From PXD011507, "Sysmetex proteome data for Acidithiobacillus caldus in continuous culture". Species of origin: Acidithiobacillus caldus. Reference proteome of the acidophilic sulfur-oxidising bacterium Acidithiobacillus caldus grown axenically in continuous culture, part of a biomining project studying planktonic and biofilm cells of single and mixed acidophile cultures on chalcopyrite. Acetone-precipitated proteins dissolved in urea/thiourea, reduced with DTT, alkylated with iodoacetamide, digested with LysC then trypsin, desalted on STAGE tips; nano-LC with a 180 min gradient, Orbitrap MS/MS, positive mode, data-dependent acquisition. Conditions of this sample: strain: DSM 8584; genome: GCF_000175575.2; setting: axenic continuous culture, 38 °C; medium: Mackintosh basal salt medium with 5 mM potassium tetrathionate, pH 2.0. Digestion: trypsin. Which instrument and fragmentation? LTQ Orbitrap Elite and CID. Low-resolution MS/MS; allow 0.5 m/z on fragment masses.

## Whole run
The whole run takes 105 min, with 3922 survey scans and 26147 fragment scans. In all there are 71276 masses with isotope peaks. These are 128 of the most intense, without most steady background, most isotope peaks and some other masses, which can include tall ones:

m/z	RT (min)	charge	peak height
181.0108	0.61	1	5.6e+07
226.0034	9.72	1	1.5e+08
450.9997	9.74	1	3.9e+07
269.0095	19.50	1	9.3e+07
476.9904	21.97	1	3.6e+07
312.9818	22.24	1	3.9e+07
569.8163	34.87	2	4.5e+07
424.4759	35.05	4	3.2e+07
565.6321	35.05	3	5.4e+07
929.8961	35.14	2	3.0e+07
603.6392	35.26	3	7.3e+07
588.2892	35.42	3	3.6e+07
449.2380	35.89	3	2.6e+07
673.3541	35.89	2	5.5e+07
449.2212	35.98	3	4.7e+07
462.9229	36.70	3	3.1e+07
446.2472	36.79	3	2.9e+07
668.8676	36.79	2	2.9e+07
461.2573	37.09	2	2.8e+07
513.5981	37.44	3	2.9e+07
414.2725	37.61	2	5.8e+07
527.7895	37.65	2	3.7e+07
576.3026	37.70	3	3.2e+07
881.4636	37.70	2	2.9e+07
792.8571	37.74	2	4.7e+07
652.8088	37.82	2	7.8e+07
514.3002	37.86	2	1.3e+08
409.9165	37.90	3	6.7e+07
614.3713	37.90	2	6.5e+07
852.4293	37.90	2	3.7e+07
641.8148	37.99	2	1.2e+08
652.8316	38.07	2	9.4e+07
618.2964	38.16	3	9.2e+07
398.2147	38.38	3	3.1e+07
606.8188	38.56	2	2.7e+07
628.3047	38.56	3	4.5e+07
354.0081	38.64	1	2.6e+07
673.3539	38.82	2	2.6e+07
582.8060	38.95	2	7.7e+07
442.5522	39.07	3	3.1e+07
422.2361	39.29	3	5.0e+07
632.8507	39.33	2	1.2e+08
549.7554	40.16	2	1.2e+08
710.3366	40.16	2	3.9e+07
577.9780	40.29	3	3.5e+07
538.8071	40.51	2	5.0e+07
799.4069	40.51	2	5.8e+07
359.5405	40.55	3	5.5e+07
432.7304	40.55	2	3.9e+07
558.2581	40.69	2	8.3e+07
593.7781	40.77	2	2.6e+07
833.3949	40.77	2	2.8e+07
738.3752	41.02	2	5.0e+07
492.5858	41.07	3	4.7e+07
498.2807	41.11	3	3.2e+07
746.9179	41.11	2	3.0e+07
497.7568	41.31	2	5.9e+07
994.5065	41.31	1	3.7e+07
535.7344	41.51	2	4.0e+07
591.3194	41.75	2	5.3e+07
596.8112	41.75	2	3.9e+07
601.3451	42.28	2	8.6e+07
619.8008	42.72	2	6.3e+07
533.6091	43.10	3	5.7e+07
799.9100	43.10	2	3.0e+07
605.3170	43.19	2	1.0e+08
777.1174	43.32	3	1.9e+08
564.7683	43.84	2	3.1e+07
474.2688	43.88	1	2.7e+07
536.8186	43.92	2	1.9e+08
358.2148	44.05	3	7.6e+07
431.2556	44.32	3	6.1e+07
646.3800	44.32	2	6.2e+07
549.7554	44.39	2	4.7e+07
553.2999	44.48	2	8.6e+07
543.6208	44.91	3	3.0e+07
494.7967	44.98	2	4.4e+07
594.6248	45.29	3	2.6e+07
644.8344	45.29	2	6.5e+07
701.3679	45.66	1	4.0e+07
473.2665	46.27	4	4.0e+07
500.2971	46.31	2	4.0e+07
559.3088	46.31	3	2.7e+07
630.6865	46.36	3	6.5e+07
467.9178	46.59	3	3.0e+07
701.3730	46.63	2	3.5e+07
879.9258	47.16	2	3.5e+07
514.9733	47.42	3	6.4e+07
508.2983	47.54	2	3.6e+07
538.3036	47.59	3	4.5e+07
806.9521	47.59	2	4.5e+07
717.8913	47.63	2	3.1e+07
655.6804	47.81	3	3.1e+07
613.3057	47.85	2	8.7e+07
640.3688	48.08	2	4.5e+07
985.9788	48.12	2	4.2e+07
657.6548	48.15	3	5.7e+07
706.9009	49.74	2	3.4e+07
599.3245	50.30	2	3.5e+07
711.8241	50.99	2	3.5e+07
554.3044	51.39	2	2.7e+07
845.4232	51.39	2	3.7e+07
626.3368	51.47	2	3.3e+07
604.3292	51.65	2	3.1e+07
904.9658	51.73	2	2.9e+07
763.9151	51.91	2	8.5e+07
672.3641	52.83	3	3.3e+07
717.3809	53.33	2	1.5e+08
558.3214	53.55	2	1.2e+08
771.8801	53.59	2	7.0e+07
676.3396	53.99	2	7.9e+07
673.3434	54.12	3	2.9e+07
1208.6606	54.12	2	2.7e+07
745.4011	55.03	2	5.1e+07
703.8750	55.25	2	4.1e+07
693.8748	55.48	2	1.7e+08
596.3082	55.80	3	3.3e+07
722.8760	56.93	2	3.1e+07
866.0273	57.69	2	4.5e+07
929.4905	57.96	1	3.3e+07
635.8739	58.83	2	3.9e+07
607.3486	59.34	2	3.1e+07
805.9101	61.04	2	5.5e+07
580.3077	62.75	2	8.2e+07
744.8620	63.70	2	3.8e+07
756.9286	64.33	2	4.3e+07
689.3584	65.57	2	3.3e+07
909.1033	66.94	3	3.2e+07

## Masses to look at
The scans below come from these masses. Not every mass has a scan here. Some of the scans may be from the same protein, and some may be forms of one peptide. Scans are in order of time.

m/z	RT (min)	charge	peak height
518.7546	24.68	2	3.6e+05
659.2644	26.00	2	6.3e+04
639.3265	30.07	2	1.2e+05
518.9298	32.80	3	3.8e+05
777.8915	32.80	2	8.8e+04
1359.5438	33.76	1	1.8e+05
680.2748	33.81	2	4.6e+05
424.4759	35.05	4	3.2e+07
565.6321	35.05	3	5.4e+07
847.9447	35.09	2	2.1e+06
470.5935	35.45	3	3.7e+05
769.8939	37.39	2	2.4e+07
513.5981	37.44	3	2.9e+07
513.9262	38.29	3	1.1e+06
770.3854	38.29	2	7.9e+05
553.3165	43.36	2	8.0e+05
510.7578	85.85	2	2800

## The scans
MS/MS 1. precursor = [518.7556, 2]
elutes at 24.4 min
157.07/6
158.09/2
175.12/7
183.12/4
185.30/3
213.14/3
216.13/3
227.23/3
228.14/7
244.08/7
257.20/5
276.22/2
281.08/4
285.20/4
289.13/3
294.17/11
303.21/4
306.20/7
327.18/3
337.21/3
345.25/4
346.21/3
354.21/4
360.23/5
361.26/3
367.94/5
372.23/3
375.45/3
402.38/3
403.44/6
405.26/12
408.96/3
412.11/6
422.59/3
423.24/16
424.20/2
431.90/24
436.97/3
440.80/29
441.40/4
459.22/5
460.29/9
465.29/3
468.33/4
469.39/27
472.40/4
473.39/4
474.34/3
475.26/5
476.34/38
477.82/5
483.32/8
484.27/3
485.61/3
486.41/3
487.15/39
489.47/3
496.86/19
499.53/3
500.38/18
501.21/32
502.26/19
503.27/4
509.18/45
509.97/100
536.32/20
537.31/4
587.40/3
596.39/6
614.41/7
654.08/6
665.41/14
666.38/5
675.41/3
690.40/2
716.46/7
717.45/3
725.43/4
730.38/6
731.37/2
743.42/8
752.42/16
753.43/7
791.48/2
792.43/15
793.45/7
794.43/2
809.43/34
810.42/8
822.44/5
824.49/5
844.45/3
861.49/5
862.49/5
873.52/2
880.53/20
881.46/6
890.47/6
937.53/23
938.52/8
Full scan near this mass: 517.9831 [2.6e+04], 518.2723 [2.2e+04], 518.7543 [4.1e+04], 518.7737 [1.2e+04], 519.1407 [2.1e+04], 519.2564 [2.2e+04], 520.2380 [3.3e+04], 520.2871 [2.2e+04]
Peptide matches:
- VGAGSEIEM[Oxidation]K (99%)
Protein: Chaperonin GroEL (groEL, A0A1E7YW66)
Peaks accounted for: 294.17 = y2 | 423.24 = y3 | 536.32 = y4 | 665.41 = y5 | 752.42 = y6 | 809.43 = y7 | 880.53 = y8 | 440.80 = y8++ | 937.53 = y9 | 469.39 = y9++ | 157.07 = b2 | 228.14 = b3 | 285.20 = b4 | 372.23 = b5 | 501.21 = b6 | 614.41 = b7 | 743.42 = b8 | 890.47 = b9 | 276.22 = y2-H2O | 792.43 = y7-NH3 | 431.90 = y8-H2O++ | 460.29 = y9-H2O++ | 354.21 = b5-H2O | 483.32 = b6-H2O | 596.39 = b7-H2O | 725.43 = b8-H2O | 257.20 = a4 | 405.26 = y3-H2O or y7++ | 509.97 = precursor-H2O++ | 424.20 = y3 M+1 | 484.27 = b6-H2O M+1 | 537.31 = y4 M+1 | 666.38 = y5 M+1 | 753.43 = y6 M+1 | 793.45 = y7-NH3 M+1 | 810.42 = y7 M+1 | 881.46 = y8 M+1 | 938.52 = y9 M+1

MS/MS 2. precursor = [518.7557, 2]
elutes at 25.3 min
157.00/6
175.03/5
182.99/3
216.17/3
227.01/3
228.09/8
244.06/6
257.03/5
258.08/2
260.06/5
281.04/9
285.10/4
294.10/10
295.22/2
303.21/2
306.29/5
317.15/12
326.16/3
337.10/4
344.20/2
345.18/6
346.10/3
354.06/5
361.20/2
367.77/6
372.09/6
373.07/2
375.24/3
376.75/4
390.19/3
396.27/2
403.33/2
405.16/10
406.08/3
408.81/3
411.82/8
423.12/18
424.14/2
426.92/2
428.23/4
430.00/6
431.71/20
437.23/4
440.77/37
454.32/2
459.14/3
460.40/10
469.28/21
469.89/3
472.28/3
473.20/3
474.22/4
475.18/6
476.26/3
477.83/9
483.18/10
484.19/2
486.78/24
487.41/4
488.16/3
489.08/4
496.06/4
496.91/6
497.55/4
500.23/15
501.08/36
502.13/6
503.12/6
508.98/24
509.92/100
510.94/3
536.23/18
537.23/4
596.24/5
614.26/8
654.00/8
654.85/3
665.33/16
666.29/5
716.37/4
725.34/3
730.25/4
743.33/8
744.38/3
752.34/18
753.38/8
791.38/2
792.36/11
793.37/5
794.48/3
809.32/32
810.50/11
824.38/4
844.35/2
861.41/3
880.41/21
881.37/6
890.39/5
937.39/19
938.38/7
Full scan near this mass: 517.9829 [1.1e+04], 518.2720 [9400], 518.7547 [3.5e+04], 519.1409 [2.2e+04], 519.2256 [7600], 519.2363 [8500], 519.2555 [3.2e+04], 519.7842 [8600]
Same precursor as scan 1. Shared peaks include scan 1's y4, y5, y6, y7, y8, y8++, y9 and y9++.
Peptide matches:
- VGAGSEIEM[Oxidation]K (99%)
Protein: Chaperonin GroEL (groEL, A0A1E7YW66)
Peaks accounted for: 294.10 = y2 | 423.12 = y3 | 536.23 = y4 | 665.33 = y5 | 752.34 = y6 | 809.32 = y7 | 880.41 = y8 | 440.77 = y8++ | 937.39 = y9 | 469.28 = y9++ | 157.00 = b2 | 228.09 = b3 | 285.10 = b4 | 372.09 = b5 | 501.08 = b6 | 614.26 = b7 | 743.33 = b8 | 890.39 = b9 | 792.36 = y7-NH3 | 431.71 = y8-H2O++ | 460.40 = y9-H2O++ | 483.18 = b6-H2O | 596.24 = b7-H2O | 725.34 = b8-H2O | 405.16 = y3-H2O or y7++ | 509.92 = precursor-H2O++ | 424.14 = y3 M+1 | 484.19 = b6-H2O M+1 | 502.13 = b6 M+1 | 537.23 = y4 M+1 | 666.29 = y5 M+1 | 744.38 = b8 M+1 | 753.38 = y6 M+1 | 793.37 = y7-NH3 M+1 | 810.50 = y7 M+1 | 881.37 = y8 M+1 | 938.38 = y9 M+1

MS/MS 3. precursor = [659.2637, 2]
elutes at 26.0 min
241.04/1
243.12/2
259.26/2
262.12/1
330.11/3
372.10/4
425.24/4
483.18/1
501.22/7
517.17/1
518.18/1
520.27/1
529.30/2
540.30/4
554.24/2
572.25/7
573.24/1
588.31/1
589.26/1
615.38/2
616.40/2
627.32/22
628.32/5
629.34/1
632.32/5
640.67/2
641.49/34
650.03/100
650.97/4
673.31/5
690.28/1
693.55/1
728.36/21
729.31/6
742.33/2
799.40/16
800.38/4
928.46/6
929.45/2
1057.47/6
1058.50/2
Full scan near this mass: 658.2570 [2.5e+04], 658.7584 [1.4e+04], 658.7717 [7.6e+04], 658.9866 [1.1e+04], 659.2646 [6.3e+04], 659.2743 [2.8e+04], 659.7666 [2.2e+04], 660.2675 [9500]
Peptide matches:
- QMEEATSDYDK selected as M+1 (50%)
- Q[Deamidated]MEEATSDYDK (35%)
The extra dalton could be deamidation or an isotope peak.
Protein: Chaperonin GroEL (groEL, A0A1E7YW66)
Fragments explained for the leading candidate: 425.24 = y3 | 540.30 = y4 | 627.32 = y5 | 728.36 = y6 | 799.40 = y7 | 928.46 = y8 | 1057.47 = y9 | 690.28 = b6 | 243.12 = b2-NH3 | 372.10 = b3-NH3 | 501.22 = b4-NH3 | 572.25 = b5-NH3 | 673.31 = b6-NH3 | 650.03 = precursor-H2O++ | 573.24 = b5-NH3 M+1 | 628.32 = y5 M+1 | 729.31 = y6 M+1 | 800.38 = y7 M+1 | 929.45 = y8 M+1 | 1058.50 = y9 M+1

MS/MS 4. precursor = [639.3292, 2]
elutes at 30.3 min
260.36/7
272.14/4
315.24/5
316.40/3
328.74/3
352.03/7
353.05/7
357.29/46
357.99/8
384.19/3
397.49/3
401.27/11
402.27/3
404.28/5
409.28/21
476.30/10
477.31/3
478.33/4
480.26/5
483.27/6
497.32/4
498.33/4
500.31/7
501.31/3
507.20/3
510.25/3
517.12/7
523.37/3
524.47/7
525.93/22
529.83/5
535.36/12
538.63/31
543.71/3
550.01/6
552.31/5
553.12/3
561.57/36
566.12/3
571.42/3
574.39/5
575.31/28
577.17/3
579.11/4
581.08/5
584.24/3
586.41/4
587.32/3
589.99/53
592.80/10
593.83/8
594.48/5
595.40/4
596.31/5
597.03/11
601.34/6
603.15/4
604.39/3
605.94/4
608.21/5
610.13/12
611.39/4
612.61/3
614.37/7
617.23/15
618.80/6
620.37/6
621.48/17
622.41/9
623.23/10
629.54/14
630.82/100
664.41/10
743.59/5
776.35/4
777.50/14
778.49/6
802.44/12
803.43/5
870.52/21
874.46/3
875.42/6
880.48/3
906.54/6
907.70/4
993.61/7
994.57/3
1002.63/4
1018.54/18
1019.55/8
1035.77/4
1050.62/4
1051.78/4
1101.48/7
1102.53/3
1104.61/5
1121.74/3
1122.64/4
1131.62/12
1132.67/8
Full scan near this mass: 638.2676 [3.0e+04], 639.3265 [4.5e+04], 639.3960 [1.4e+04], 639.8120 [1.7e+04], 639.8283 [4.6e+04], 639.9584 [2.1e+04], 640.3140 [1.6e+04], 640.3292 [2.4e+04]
Against scan 2, this peptide measures about 241.15 Da heavier. Shared peaks include scan 2's b7. Moved by the same mass: that scan's b9 to 1131.62 (b11 here), y2 to 535.36 (y4 here), y3 to 664.41 (y5 here), y4 to 777.50 (y6 here), y5 to 906.54 (y7 here).
Peptide matches:
- VGAGSEIEMKEK (99%)
Protein: Chaperonin GroEL (groEL, A0A1E7YW66)
Peaks accounted for: 404.28 = y3 | 535.36 = y4 | 664.41 = y5 | 777.50 = y6 | 906.54 = y7 | 993.61 = y8 | 1050.62 = y9 | 525.93 = y9++ | 1121.74 = y10 | 561.57 = y10++ | 589.99 = y11++ | 614.37 = b7 | 874.46 = b9 | 1002.63 = b10 | 1131.62 = b11 | 1104.61 = y10-NH3 | 483.27 = b6-H2O | 596.31 = b7-H2O | 778.49 = y6 M+1 | 907.70 = y7 M+1 | 994.57 = y8 M+1 | 1132.67 = b11 M+1

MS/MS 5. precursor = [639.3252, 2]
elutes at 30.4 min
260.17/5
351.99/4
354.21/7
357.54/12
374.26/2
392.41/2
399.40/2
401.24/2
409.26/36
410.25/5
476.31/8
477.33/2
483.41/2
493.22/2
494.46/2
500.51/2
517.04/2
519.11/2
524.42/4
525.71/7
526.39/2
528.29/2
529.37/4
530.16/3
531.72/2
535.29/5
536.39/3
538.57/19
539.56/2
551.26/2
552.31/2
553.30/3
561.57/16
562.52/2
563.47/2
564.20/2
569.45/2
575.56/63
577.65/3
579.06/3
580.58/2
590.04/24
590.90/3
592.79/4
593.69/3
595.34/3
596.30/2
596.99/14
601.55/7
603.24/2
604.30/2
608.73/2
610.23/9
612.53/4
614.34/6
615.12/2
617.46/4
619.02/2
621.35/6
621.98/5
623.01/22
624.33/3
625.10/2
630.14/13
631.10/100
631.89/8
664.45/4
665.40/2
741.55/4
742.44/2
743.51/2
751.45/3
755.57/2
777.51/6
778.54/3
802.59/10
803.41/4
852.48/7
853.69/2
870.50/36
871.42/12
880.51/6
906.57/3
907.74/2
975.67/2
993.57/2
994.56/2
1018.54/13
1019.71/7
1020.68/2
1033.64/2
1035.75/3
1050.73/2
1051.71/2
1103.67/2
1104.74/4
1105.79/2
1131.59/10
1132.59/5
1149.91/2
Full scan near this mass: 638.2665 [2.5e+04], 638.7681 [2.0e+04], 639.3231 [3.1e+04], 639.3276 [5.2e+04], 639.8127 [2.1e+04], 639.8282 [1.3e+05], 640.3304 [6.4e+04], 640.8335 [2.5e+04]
The same precursor as scan 4 and at about the same time. Shared peaks include that scan's b11, y4, y5, y6, y7, y8, y10++ and y11++.
Peptide matches:
- VGAGSEIEMKEK (99%)
Protein: Chaperonin GroEL (groEL, A0A1E7YW66)
Peaks accounted for: 535.29 = y4 | 664.45 = y5 | 777.51 = y6 | 906.57 = y7 | 993.57 = y8 | 561.57 = y10++ | 590.04 = y11++ | 614.34 = b7 | 1131.59 = b11 | 354.21 = b5-H2O | 483.41 = b6-H2O | 630.14 = precursor-H2O++ | 665.40 = y5 M+1 | 778.54 = y6 M+1 | 907.74 = y7 M+1 | 1132.59 = b11 M+1

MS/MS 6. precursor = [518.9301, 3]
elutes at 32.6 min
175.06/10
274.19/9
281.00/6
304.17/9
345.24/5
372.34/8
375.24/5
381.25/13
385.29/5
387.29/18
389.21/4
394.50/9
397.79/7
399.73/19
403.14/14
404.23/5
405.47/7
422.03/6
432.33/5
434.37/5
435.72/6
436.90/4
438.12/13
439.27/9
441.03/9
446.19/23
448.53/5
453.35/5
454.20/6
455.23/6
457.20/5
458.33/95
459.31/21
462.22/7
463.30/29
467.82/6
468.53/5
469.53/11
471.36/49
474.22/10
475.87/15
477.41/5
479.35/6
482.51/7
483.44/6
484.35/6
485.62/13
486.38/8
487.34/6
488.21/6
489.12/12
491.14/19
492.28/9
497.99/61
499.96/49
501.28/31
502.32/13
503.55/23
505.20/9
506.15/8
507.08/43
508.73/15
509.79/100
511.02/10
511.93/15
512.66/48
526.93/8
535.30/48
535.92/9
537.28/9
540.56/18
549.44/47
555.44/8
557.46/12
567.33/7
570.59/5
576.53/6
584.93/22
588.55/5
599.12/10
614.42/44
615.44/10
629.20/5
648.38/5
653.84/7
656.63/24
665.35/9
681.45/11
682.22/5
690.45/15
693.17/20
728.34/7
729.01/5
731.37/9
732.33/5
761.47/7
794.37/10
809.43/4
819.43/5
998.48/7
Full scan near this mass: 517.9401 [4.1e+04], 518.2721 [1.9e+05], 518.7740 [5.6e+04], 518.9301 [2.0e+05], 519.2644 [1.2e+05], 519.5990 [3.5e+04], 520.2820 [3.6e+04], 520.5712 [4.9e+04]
Peptide matches:
- VANHDQEM[Oxidation]GVAIVR (99%)
Protein: Chaperonin GroEL (groEL, A0A1E7YW66)
Peaks accounted for: 175.06 = y1 | 274.19 = y2 | 387.29 = y3 | 458.33 = y4 | 557.46 = y5 | 614.42 = y6 | 761.47 = y7 | 381.25 = y7++ | 446.19 = y8++ | 509.79 = y9++ | 567.33 = y10++ | 693.17 = y12++ | 728.34 = y13++ | 537.28 = b5 | 665.35 = b6 | 794.37 = b7 | 397.79 = b7++ | 471.36 = b8++ | 998.48 = b9 | 499.96 = b9++ | 549.44 = b10++ | 584.93 = b11++ | 459.31 = y4 M+1 | 615.44 = y6 M+1

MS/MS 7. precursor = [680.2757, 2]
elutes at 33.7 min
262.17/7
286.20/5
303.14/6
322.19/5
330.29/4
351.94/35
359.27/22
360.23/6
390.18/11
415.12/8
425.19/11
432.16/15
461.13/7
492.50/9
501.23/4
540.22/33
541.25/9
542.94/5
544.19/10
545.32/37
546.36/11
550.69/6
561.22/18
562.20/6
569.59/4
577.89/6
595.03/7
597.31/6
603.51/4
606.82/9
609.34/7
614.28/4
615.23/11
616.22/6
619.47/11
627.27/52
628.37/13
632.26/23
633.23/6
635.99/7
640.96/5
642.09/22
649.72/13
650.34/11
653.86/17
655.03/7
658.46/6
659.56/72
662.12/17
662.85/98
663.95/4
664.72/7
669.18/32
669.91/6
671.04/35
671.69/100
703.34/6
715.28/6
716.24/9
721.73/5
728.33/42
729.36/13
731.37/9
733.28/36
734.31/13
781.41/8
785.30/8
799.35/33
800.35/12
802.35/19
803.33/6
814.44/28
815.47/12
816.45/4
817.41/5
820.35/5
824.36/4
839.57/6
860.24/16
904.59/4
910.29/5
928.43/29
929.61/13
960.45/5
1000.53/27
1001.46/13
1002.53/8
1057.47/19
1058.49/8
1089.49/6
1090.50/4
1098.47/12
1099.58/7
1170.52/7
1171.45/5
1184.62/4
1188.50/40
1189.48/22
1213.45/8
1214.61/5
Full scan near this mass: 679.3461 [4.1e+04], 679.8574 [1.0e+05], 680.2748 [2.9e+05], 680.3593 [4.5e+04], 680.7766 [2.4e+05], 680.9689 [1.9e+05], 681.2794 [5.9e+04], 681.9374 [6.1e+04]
Peptide matches:
- [Carbamyl]-QMEEATSDYDK (90%)
Protein: Chaperonin GroEL (groEL, A0A1E7YW66)
Peaks accounted for: 262.17 = y2 | 425.19 = y3 | 540.22 = y4 | 627.27 = y5 | 728.33 = y6 | 799.35 = y7 | 928.43 = y8 | 1057.47 = y9 | 1188.50 = y10 | 303.14 = b2 | 432.16 = b3 | 561.22 = b4 | 632.26 = b5 | 733.28 = b6 | 820.35 = b7 | 1098.47 = b9 | 1213.45 = b10 | 609.34 = y5-H2O | 1170.52 = y10-H2O | 286.20 = b2-NH3 | 415.12 = b3-NH3 | 544.19 = b4-NH3 | 614.28 = b5-H2O | 615.23 = b5-NH3 | 715.28 = b6-H2O | 716.24 = b6-NH3 | 802.35 = b7-H2O | 671.69 = precursor-H2O++ | 541.25 = y4 M+1 | 562.20 = b4 M+1 | 628.37 = y5 M+1 | 633.23 = b5 M+1 | 729.36 = y6 M+1 | 734.31 = b6 M+1 | 800.35 = y7 M+1 | 929.61 = y8 M+1 | 1058.49 = y9 M+1 | 1099.58 = b9 M+1 | 1189.48 = y10 M+1 | 1214.61 = b10 M+1

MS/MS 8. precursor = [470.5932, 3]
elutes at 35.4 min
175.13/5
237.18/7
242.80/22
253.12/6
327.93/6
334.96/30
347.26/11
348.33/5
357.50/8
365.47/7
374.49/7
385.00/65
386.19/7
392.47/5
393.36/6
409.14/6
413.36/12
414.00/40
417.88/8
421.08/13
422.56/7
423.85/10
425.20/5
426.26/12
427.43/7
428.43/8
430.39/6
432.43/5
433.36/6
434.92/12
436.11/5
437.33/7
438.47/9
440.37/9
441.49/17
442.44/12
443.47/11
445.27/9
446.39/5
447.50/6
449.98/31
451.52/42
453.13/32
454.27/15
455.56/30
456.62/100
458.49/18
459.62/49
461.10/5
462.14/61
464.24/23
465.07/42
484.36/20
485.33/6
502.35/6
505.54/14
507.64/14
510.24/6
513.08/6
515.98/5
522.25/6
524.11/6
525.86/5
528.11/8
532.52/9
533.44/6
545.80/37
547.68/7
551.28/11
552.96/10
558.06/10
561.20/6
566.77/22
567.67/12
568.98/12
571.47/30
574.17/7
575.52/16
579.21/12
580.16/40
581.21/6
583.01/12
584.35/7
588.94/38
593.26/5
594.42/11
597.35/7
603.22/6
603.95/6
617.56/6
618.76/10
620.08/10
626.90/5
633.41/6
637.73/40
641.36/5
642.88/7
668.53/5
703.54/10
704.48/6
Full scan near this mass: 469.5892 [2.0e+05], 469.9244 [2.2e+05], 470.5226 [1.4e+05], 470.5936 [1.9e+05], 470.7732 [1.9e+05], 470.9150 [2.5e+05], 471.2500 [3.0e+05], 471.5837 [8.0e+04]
Peptide matches: none found

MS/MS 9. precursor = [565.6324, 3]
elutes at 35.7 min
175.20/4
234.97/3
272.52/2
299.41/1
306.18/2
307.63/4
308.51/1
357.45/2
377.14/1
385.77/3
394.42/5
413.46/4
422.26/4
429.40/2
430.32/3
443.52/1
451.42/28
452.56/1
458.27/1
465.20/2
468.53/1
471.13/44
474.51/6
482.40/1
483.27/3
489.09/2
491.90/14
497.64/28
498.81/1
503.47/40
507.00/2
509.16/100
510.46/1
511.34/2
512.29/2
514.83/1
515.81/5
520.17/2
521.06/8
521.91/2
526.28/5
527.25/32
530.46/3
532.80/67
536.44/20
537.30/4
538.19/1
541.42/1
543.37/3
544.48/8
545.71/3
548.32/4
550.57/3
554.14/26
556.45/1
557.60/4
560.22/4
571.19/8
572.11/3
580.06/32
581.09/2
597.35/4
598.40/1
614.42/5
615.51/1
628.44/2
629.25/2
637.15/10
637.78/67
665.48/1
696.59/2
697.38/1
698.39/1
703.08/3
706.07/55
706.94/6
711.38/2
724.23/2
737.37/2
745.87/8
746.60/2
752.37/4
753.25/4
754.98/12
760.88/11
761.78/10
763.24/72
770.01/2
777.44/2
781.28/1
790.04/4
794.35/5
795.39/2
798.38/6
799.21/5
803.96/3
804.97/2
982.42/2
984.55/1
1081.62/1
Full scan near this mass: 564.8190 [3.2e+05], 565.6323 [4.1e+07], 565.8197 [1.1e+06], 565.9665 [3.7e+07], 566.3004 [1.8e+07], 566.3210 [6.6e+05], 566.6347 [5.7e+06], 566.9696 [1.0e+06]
Compared with scan 6, the neutral mass is about 140.11 Da heavier. Shared peaks include that scan's b7 and y1. Moved by the same mass, divided by the ion's charge: scan 6's y7++ to 451.42 (y8++ here), y8++ to 515.81 (y9++ here), y9++ to 580.06 (y10++ here), y10++ to 637.78 (y11++ here), y12++ to 763.24 (y13++ here).
Peptide matches:
- VANHDQEMGVAIVRR (99%)
Protein: Chaperonin GroEL (groEL, A0A1E7YW66)
Peaks accounted for: 175.20 = y1 | 430.32 = y3 | 543.37 = y4 | 614.42 = y5 | 385.77 = y7++ | 451.42 = y8++ | 515.81 = y9++ | 580.06 = y10++ | 637.78 = y11++ | 706.07 = y12++ | 471.13 = y12+++ | 763.24 = y13++ | 509.16 = y13+++ | 798.38 = y14++ | 422.26 = b4 | 794.35 = b7 | 982.42 = b9 | 491.90 = b9++ | 760.88 = b14++ | 597.35 = y5-NH3 | 571.19 = y10-H2O++ or y10-NH3++ | 598.40 = y5-NH3 M+1 | 615.51 = y5 M+1 | 795.39 = b7 M+1

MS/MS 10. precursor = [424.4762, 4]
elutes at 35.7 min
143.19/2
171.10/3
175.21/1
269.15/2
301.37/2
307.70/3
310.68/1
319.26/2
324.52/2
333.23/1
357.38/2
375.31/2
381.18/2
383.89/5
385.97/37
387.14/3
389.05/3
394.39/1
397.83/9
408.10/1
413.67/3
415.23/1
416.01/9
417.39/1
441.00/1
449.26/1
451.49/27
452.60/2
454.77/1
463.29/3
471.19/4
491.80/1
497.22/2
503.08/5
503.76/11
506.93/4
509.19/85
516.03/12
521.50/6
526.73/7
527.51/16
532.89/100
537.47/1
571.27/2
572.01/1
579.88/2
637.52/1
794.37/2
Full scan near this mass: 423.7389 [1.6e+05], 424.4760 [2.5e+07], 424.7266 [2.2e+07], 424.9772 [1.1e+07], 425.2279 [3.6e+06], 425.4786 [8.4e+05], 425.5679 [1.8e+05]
Same neutral mass as scan 9, at another charge and at about the same time. Shared peaks include scan 9's b7, y7++, y8++, y9++, y10++, y12+++ and y13+++.
Peptide matches:
- VANHDQEMGVAIVRR (99%)
Protein: Chaperonin GroEL (groEL, A0A1E7YW66)
Peaks accounted for: 307.70 = y5++ | 385.97 = y7++ | 451.49 = y8++ | 301.37 = y8+++ | 516.03 = y9++ | 579.88 = y10++ | 471.19 = y12+++ | 509.19 = y13+++ | 532.89 = y14+++ | 171.10 = b2 | 269.15 = b5++ | 794.37 = b7 | 397.83 = b7++ | 463.29 = b8++ | 506.93 = y9-H2O++

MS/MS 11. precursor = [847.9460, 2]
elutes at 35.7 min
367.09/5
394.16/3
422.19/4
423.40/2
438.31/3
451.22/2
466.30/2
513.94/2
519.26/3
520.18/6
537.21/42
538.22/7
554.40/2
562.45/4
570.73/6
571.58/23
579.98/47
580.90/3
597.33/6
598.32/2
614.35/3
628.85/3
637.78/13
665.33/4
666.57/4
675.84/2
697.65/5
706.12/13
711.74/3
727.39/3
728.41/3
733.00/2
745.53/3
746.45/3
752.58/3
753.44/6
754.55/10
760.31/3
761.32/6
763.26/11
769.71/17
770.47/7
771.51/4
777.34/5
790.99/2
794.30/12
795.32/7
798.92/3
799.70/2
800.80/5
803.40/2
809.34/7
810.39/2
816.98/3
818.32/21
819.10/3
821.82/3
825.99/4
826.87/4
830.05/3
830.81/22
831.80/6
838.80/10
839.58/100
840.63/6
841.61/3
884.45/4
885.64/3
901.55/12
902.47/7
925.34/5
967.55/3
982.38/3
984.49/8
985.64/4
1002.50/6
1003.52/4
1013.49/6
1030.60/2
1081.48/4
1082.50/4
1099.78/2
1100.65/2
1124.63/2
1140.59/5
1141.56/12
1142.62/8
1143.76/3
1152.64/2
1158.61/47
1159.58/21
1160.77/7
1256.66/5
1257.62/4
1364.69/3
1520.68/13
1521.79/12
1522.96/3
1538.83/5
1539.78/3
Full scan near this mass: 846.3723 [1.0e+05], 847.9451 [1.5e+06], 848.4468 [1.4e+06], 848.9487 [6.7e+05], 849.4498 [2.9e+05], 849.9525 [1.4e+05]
The same neutral mass as scan 9, at another charge and at about the same time. Recurring here: that scan's b4, b7, b9, y5, y10++, y11++, y12++ and y13++.
Peptide matches:
- VANHDQEMGVAIVRR (99%)
Protein: Chaperonin GroEL (groEL, A0A1E7YW66)
Peaks accounted for: 614.35 = y5 | 901.55 = y8 | 1030.60 = y9 | 1158.61 = y10 | 579.98 = y10++ | 637.78 = y11++ | 706.12 = y12++ | 763.26 = y13++ | 422.19 = b4 | 537.21 = b5 | 665.33 = b6 | 794.30 = b7 | 925.34 = b8 | 982.38 = b9 | 1081.48 = b10 | 1364.69 = b13 | 1520.68 = b14 | 597.33 = y5-NH3 | 753.44 = y7-NH3 | 884.45 = y8-NH3 | 1013.49 = y9-NH3 | 1140.59 = y10-H2O | 1141.56 = y10-NH3 | 1256.66 = y11-NH3 | 519.26 = b5-H2O | 520.18 = b5-NH3 | 777.34 = b7-NH3 | 394.16 = a4 | 838.80 = precursor-H2O++ | 538.22 = b5 M+1 | 598.32 = y5-NH3 M+1 | 795.32 = b7 M+1 | 885.64 = y8-NH3 M+1 | 902.47 = y8 M+1 | 1142.62 = y10-NH3 M+1 | 1159.58 = y10 M+1 | 1257.62 = y11-NH3 M+1 | 1521.79 = b14 M+1

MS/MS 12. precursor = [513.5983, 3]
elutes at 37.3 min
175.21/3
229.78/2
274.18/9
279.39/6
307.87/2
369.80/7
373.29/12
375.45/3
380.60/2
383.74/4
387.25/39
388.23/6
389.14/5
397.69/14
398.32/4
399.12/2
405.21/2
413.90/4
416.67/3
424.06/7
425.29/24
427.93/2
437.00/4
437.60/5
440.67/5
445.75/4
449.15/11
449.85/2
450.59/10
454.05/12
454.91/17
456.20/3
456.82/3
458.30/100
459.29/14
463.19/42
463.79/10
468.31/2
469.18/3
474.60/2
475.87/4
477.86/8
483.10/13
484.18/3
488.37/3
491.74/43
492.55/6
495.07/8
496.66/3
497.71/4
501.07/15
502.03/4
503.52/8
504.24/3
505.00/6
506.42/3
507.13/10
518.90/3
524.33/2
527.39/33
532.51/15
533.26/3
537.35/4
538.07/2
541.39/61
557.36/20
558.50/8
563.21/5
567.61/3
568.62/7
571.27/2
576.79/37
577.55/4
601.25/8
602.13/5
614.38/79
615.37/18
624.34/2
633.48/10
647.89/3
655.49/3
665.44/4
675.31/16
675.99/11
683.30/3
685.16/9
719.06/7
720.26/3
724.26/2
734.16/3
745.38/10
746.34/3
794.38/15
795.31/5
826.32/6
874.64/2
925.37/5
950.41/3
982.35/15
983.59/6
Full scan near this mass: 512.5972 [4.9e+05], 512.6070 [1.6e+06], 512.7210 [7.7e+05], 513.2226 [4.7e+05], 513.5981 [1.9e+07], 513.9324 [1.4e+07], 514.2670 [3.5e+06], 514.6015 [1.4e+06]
Compared with scan 6, this peptide measures about 16.00 Da lighter. The peaks in common include that scan's b7, b7++, y2, y3, y4, y5 and y6. Shifted by that mass, divided by the ion's charge: scan 6's b8++ to 463.19, b9 to 982.35, b9++ to 491.74, b10++ to 541.39, b11++ to 576.79.
Peptide matches:
- VANHDQEMGVAIVR (99%)
Protein: Chaperonin GroEL (groEL, A0A1E7YW66)
Peaks accounted for: 274.18 = y2 | 387.25 = y3 | 458.30 = y4 | 557.36 = y5 | 614.38 = y6 | 745.38 = y7 | 373.29 = y7++ | 685.16 = y12++ | 794.38 = b7 | 397.69 = b7++ | 925.37 = b8 | 463.19 = b8++ | 982.35 = b9 | 491.74 = b9++ | 541.39 = b10++ | 576.79 = b11++ | 633.48 = b12++ | 675.99 = y12-H2O++ | 405.21 = b4-NH3 | 388.23 = y3 M+1 | 459.29 = y4 M+1 | 558.50 = y5 M+1 | 615.37 = y6 M+1 | 746.34 = y7 M+1 | 795.31 = b7 M+1

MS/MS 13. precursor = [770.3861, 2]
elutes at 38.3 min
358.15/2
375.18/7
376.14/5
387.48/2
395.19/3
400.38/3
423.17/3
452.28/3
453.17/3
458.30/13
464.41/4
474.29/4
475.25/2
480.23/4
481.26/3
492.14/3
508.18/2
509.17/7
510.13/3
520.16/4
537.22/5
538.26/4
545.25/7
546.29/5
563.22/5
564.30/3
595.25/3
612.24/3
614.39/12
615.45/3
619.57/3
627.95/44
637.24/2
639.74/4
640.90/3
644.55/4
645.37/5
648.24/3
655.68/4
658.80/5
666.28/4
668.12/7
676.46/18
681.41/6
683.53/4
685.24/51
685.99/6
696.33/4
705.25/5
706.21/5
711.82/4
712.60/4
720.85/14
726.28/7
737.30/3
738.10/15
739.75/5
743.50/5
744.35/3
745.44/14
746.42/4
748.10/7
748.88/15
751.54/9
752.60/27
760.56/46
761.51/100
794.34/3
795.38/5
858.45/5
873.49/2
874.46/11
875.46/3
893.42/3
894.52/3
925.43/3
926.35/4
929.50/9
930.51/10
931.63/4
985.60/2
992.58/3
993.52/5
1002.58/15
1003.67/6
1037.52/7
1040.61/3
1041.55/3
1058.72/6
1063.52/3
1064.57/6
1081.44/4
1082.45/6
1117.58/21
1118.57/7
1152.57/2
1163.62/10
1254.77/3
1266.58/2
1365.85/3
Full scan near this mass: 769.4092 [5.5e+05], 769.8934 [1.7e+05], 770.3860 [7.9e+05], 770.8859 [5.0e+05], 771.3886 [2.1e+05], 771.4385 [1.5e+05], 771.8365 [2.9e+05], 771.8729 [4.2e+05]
Compared with scan 12, the neutral mass is about 0.98 Da heavier. Recurring here: scan 12's y4, y6, y7 and y12++.
Peptide matches:
- VAN[Deamidated]HDQEMGVAIVR (98%)
Protein: Chaperonin GroEL (groEL, A0A1E7YW66)
Peaks accounted for: 458.30 = y4 | 614.39 = y6 | 745.44 = y7 | 874.46 = y8 | 1002.58 = y9 | 1117.58 = y10 | 627.95 = y11++ | 685.24 = y12++ | 720.85 = y13++ | 423.17 = b4 | 538.26 = b5 | 666.28 = b6 | 795.38 = b7 | 926.35 = b8 | 1082.45 = b10 | 1266.58 = b12 | 676.46 = y12-H2O++ | 520.16 = b5-H2O | 648.24 = b6-H2O | 395.19 = a4 | 761.51 = precursor-H2O++ | 615.45 = y6 M+1 | 746.42 = y7 M+1 | 875.46 = y8 M+1 | 1003.67 = y9 M+1 | 1118.57 = y10 M+1

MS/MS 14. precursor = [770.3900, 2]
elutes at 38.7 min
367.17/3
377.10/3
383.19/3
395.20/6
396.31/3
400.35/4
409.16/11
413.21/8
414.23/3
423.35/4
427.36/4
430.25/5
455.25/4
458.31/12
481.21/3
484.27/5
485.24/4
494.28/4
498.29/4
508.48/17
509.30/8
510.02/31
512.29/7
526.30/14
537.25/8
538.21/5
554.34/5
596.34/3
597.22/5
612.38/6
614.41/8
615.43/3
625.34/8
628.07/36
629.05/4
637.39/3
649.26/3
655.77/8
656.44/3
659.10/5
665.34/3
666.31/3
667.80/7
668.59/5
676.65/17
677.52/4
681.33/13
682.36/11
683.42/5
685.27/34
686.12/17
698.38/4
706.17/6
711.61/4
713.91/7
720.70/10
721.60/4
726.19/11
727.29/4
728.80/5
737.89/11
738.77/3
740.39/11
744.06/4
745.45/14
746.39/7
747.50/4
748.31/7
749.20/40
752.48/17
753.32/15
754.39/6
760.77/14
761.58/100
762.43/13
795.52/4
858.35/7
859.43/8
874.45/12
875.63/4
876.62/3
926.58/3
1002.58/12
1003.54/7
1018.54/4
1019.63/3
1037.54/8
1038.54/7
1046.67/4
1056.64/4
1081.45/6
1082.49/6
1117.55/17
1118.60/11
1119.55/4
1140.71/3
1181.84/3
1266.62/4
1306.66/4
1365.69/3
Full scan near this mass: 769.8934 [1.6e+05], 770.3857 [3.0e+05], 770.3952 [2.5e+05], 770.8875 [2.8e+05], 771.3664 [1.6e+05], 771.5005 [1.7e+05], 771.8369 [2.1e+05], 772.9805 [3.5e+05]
Same precursor as scan 13 and at about the same time. Recurring here: scan 13's y4, y6, y7, y8, y9, y10, y11++ and y12++.
Peptide matches:
- VAN[Deamidated]HDQEMGVAIVR (95%)
Protein: Chaperonin GroEL (groEL, A0A1E7YW66)
Peaks accounted for: 458.31 = y4 | 614.41 = y6 | 745.45 = y7 | 874.45 = y8 | 1002.58 = y9 | 1117.55 = y10 | 628.07 = y11++ | 685.27 = y12++ | 423.35 = b4 | 666.31 = b6 | 1082.49 = b10 | 1266.62 = b12 | 1365.69 = b13 | 649.26 = b6-NH3 | 395.20 = a4 | 761.58 = precursor-H2O++ | 615.43 = y6 M+1 | 746.39 = y7 M+1 | 875.63 = y8 M+1 | 1003.54 = y9 M+1 | 1118.60 = y10 M+1

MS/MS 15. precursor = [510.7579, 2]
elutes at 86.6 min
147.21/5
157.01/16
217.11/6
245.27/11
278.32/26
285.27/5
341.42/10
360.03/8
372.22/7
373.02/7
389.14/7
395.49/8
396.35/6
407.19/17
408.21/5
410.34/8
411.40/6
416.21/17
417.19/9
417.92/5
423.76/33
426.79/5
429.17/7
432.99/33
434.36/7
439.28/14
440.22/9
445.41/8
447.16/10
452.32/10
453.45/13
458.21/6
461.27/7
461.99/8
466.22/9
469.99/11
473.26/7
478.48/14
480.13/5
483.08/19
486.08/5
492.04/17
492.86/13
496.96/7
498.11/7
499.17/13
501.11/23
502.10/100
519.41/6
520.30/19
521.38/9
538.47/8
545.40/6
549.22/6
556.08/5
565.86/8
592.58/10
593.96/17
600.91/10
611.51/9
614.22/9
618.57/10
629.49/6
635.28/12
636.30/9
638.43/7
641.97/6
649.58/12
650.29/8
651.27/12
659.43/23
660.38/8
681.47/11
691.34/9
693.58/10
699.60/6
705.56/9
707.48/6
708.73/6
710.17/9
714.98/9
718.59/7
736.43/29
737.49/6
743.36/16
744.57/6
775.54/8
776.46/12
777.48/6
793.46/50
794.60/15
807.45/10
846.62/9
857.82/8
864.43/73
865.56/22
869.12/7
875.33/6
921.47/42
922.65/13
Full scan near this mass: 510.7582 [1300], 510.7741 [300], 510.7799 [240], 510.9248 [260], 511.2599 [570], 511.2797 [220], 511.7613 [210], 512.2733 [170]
Relative to scan 1, the neutral mass is about 16.00 Da lighter. The peaks in common include that scan's b2, b4, b5 and b8. Moved by the same mass: scan 1's y3 to 407.19, y4 to 520.30, y6 to 736.43, y7 to 793.46, y8 to 864.43.
Peptide matches:
- VGAGSEIEMK (99%)
Protein: Chaperonin GroEL (groEL, A0A1E7YW66)
Peaks accounted for: 147.21 = y1 | 407.19 = y3 | 520.30 = y4 | 736.43 = y6 | 793.46 = y7 | 864.43 = y8 | 432.99 = y8++ | 921.47 = y9 | 461.27 = y9++ | 157.01 = b2 | 285.27 = b4 | 372.22 = b5 | 743.36 = b8 | 423.76 = y8-H2O++ | 473.26 = a6 | 502.10 = precursor-H2O++ | 408.21 = y3 M+1 | 521.38 = y4 M+1 | 737.49 = y6 M+1 | 794.60 = y7 M+1 | 865.56 = y8 M+1 | 922.65 = y9 M+1

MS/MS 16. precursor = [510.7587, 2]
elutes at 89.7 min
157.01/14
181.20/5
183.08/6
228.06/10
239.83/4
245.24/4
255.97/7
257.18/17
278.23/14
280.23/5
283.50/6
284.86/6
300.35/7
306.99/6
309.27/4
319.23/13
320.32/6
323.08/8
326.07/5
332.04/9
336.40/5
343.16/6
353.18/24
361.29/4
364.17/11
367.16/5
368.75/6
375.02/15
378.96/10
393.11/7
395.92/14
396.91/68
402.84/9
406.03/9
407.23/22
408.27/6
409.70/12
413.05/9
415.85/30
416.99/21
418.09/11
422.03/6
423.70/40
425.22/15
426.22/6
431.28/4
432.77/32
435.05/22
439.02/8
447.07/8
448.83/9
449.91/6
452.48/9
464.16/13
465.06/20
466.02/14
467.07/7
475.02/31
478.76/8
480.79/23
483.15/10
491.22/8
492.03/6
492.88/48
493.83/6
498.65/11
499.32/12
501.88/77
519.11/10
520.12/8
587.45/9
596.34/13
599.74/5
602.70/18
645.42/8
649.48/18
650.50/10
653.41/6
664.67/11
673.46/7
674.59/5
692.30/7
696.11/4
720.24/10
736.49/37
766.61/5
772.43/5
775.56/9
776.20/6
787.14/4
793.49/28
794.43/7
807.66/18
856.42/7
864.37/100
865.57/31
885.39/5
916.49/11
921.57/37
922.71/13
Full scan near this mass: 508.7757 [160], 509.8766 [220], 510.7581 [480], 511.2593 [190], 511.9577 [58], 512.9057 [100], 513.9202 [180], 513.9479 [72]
Same precursor as scan 15, but 3 min later. Shared peaks include scan 15's y3, y6, y7, y8, y8++ and y9.
Peptide matches:
- VGAGSEIEMK (99%)
Protein: Chaperonin GroEL (groEL, A0A1E7YW66)
Peaks accounted for: 278.23 = y2 | 407.23 = y3 | 649.48 = y5 | 736.49 = y6 | 368.75 = y6++ | 793.49 = y7 | 864.37 = y8 | 432.77 = y8++ | 921.57 = y9 | 596.34 = b7-H2O | 856.42 = b9-H2O | 257.18 = a4 | 501.88 = precursor-H2O++ | 408.27 = y3 M+1 | 650.50 = y5 M+1 | 794.43 = y7 M+1 | 865.57 = y8 M+1 | 922.71 = y9 M+1

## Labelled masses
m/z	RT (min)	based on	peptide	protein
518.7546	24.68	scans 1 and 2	VGAGSEIEM[Oxidation]K	groEL
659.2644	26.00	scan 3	QMEEATSDYDK selected as M+1 (uncertain)	groEL
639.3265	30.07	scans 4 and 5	VGAGSEIEMKEK	groEL
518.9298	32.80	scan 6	VANHDQEM[Oxidation]GVAIVR	groEL
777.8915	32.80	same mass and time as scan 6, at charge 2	VANHDQEM[Oxidation]GVAIVR	groEL
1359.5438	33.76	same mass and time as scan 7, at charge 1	[Carbamyl]-QMEEATSDYDK	groEL
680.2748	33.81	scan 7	[Carbamyl]-QMEEATSDYDK	groEL
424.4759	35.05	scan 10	VANHDQEMGVAIVRR	groEL
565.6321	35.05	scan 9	VANHDQEMGVAIVRR	groEL
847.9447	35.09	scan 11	VANHDQEMGVAIVRR	groEL
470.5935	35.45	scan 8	not assigned	-
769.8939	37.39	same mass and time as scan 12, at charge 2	VANHDQEMGVAIVR	groEL
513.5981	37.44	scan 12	VANHDQEMGVAIVR	groEL
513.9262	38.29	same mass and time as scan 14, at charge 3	VAN[Deamidated]HDQEMGVAIVR	groEL
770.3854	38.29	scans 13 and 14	VAN[Deamidated]HDQEMGVAIVR	groEL
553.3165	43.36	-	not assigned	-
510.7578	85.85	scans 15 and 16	VGAGSEIEMK	groEL

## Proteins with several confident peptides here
- Scans 1, 2, 3, 4, 5, 6, 7, 9, 10, 11, 12, 13, 14, 15 and 16: 5 peptides of Chaperonin GroEL (groEL, A0A1E7YW66). These scans cover residues 352-362, 381-392 and 431-445 of its 549 residues.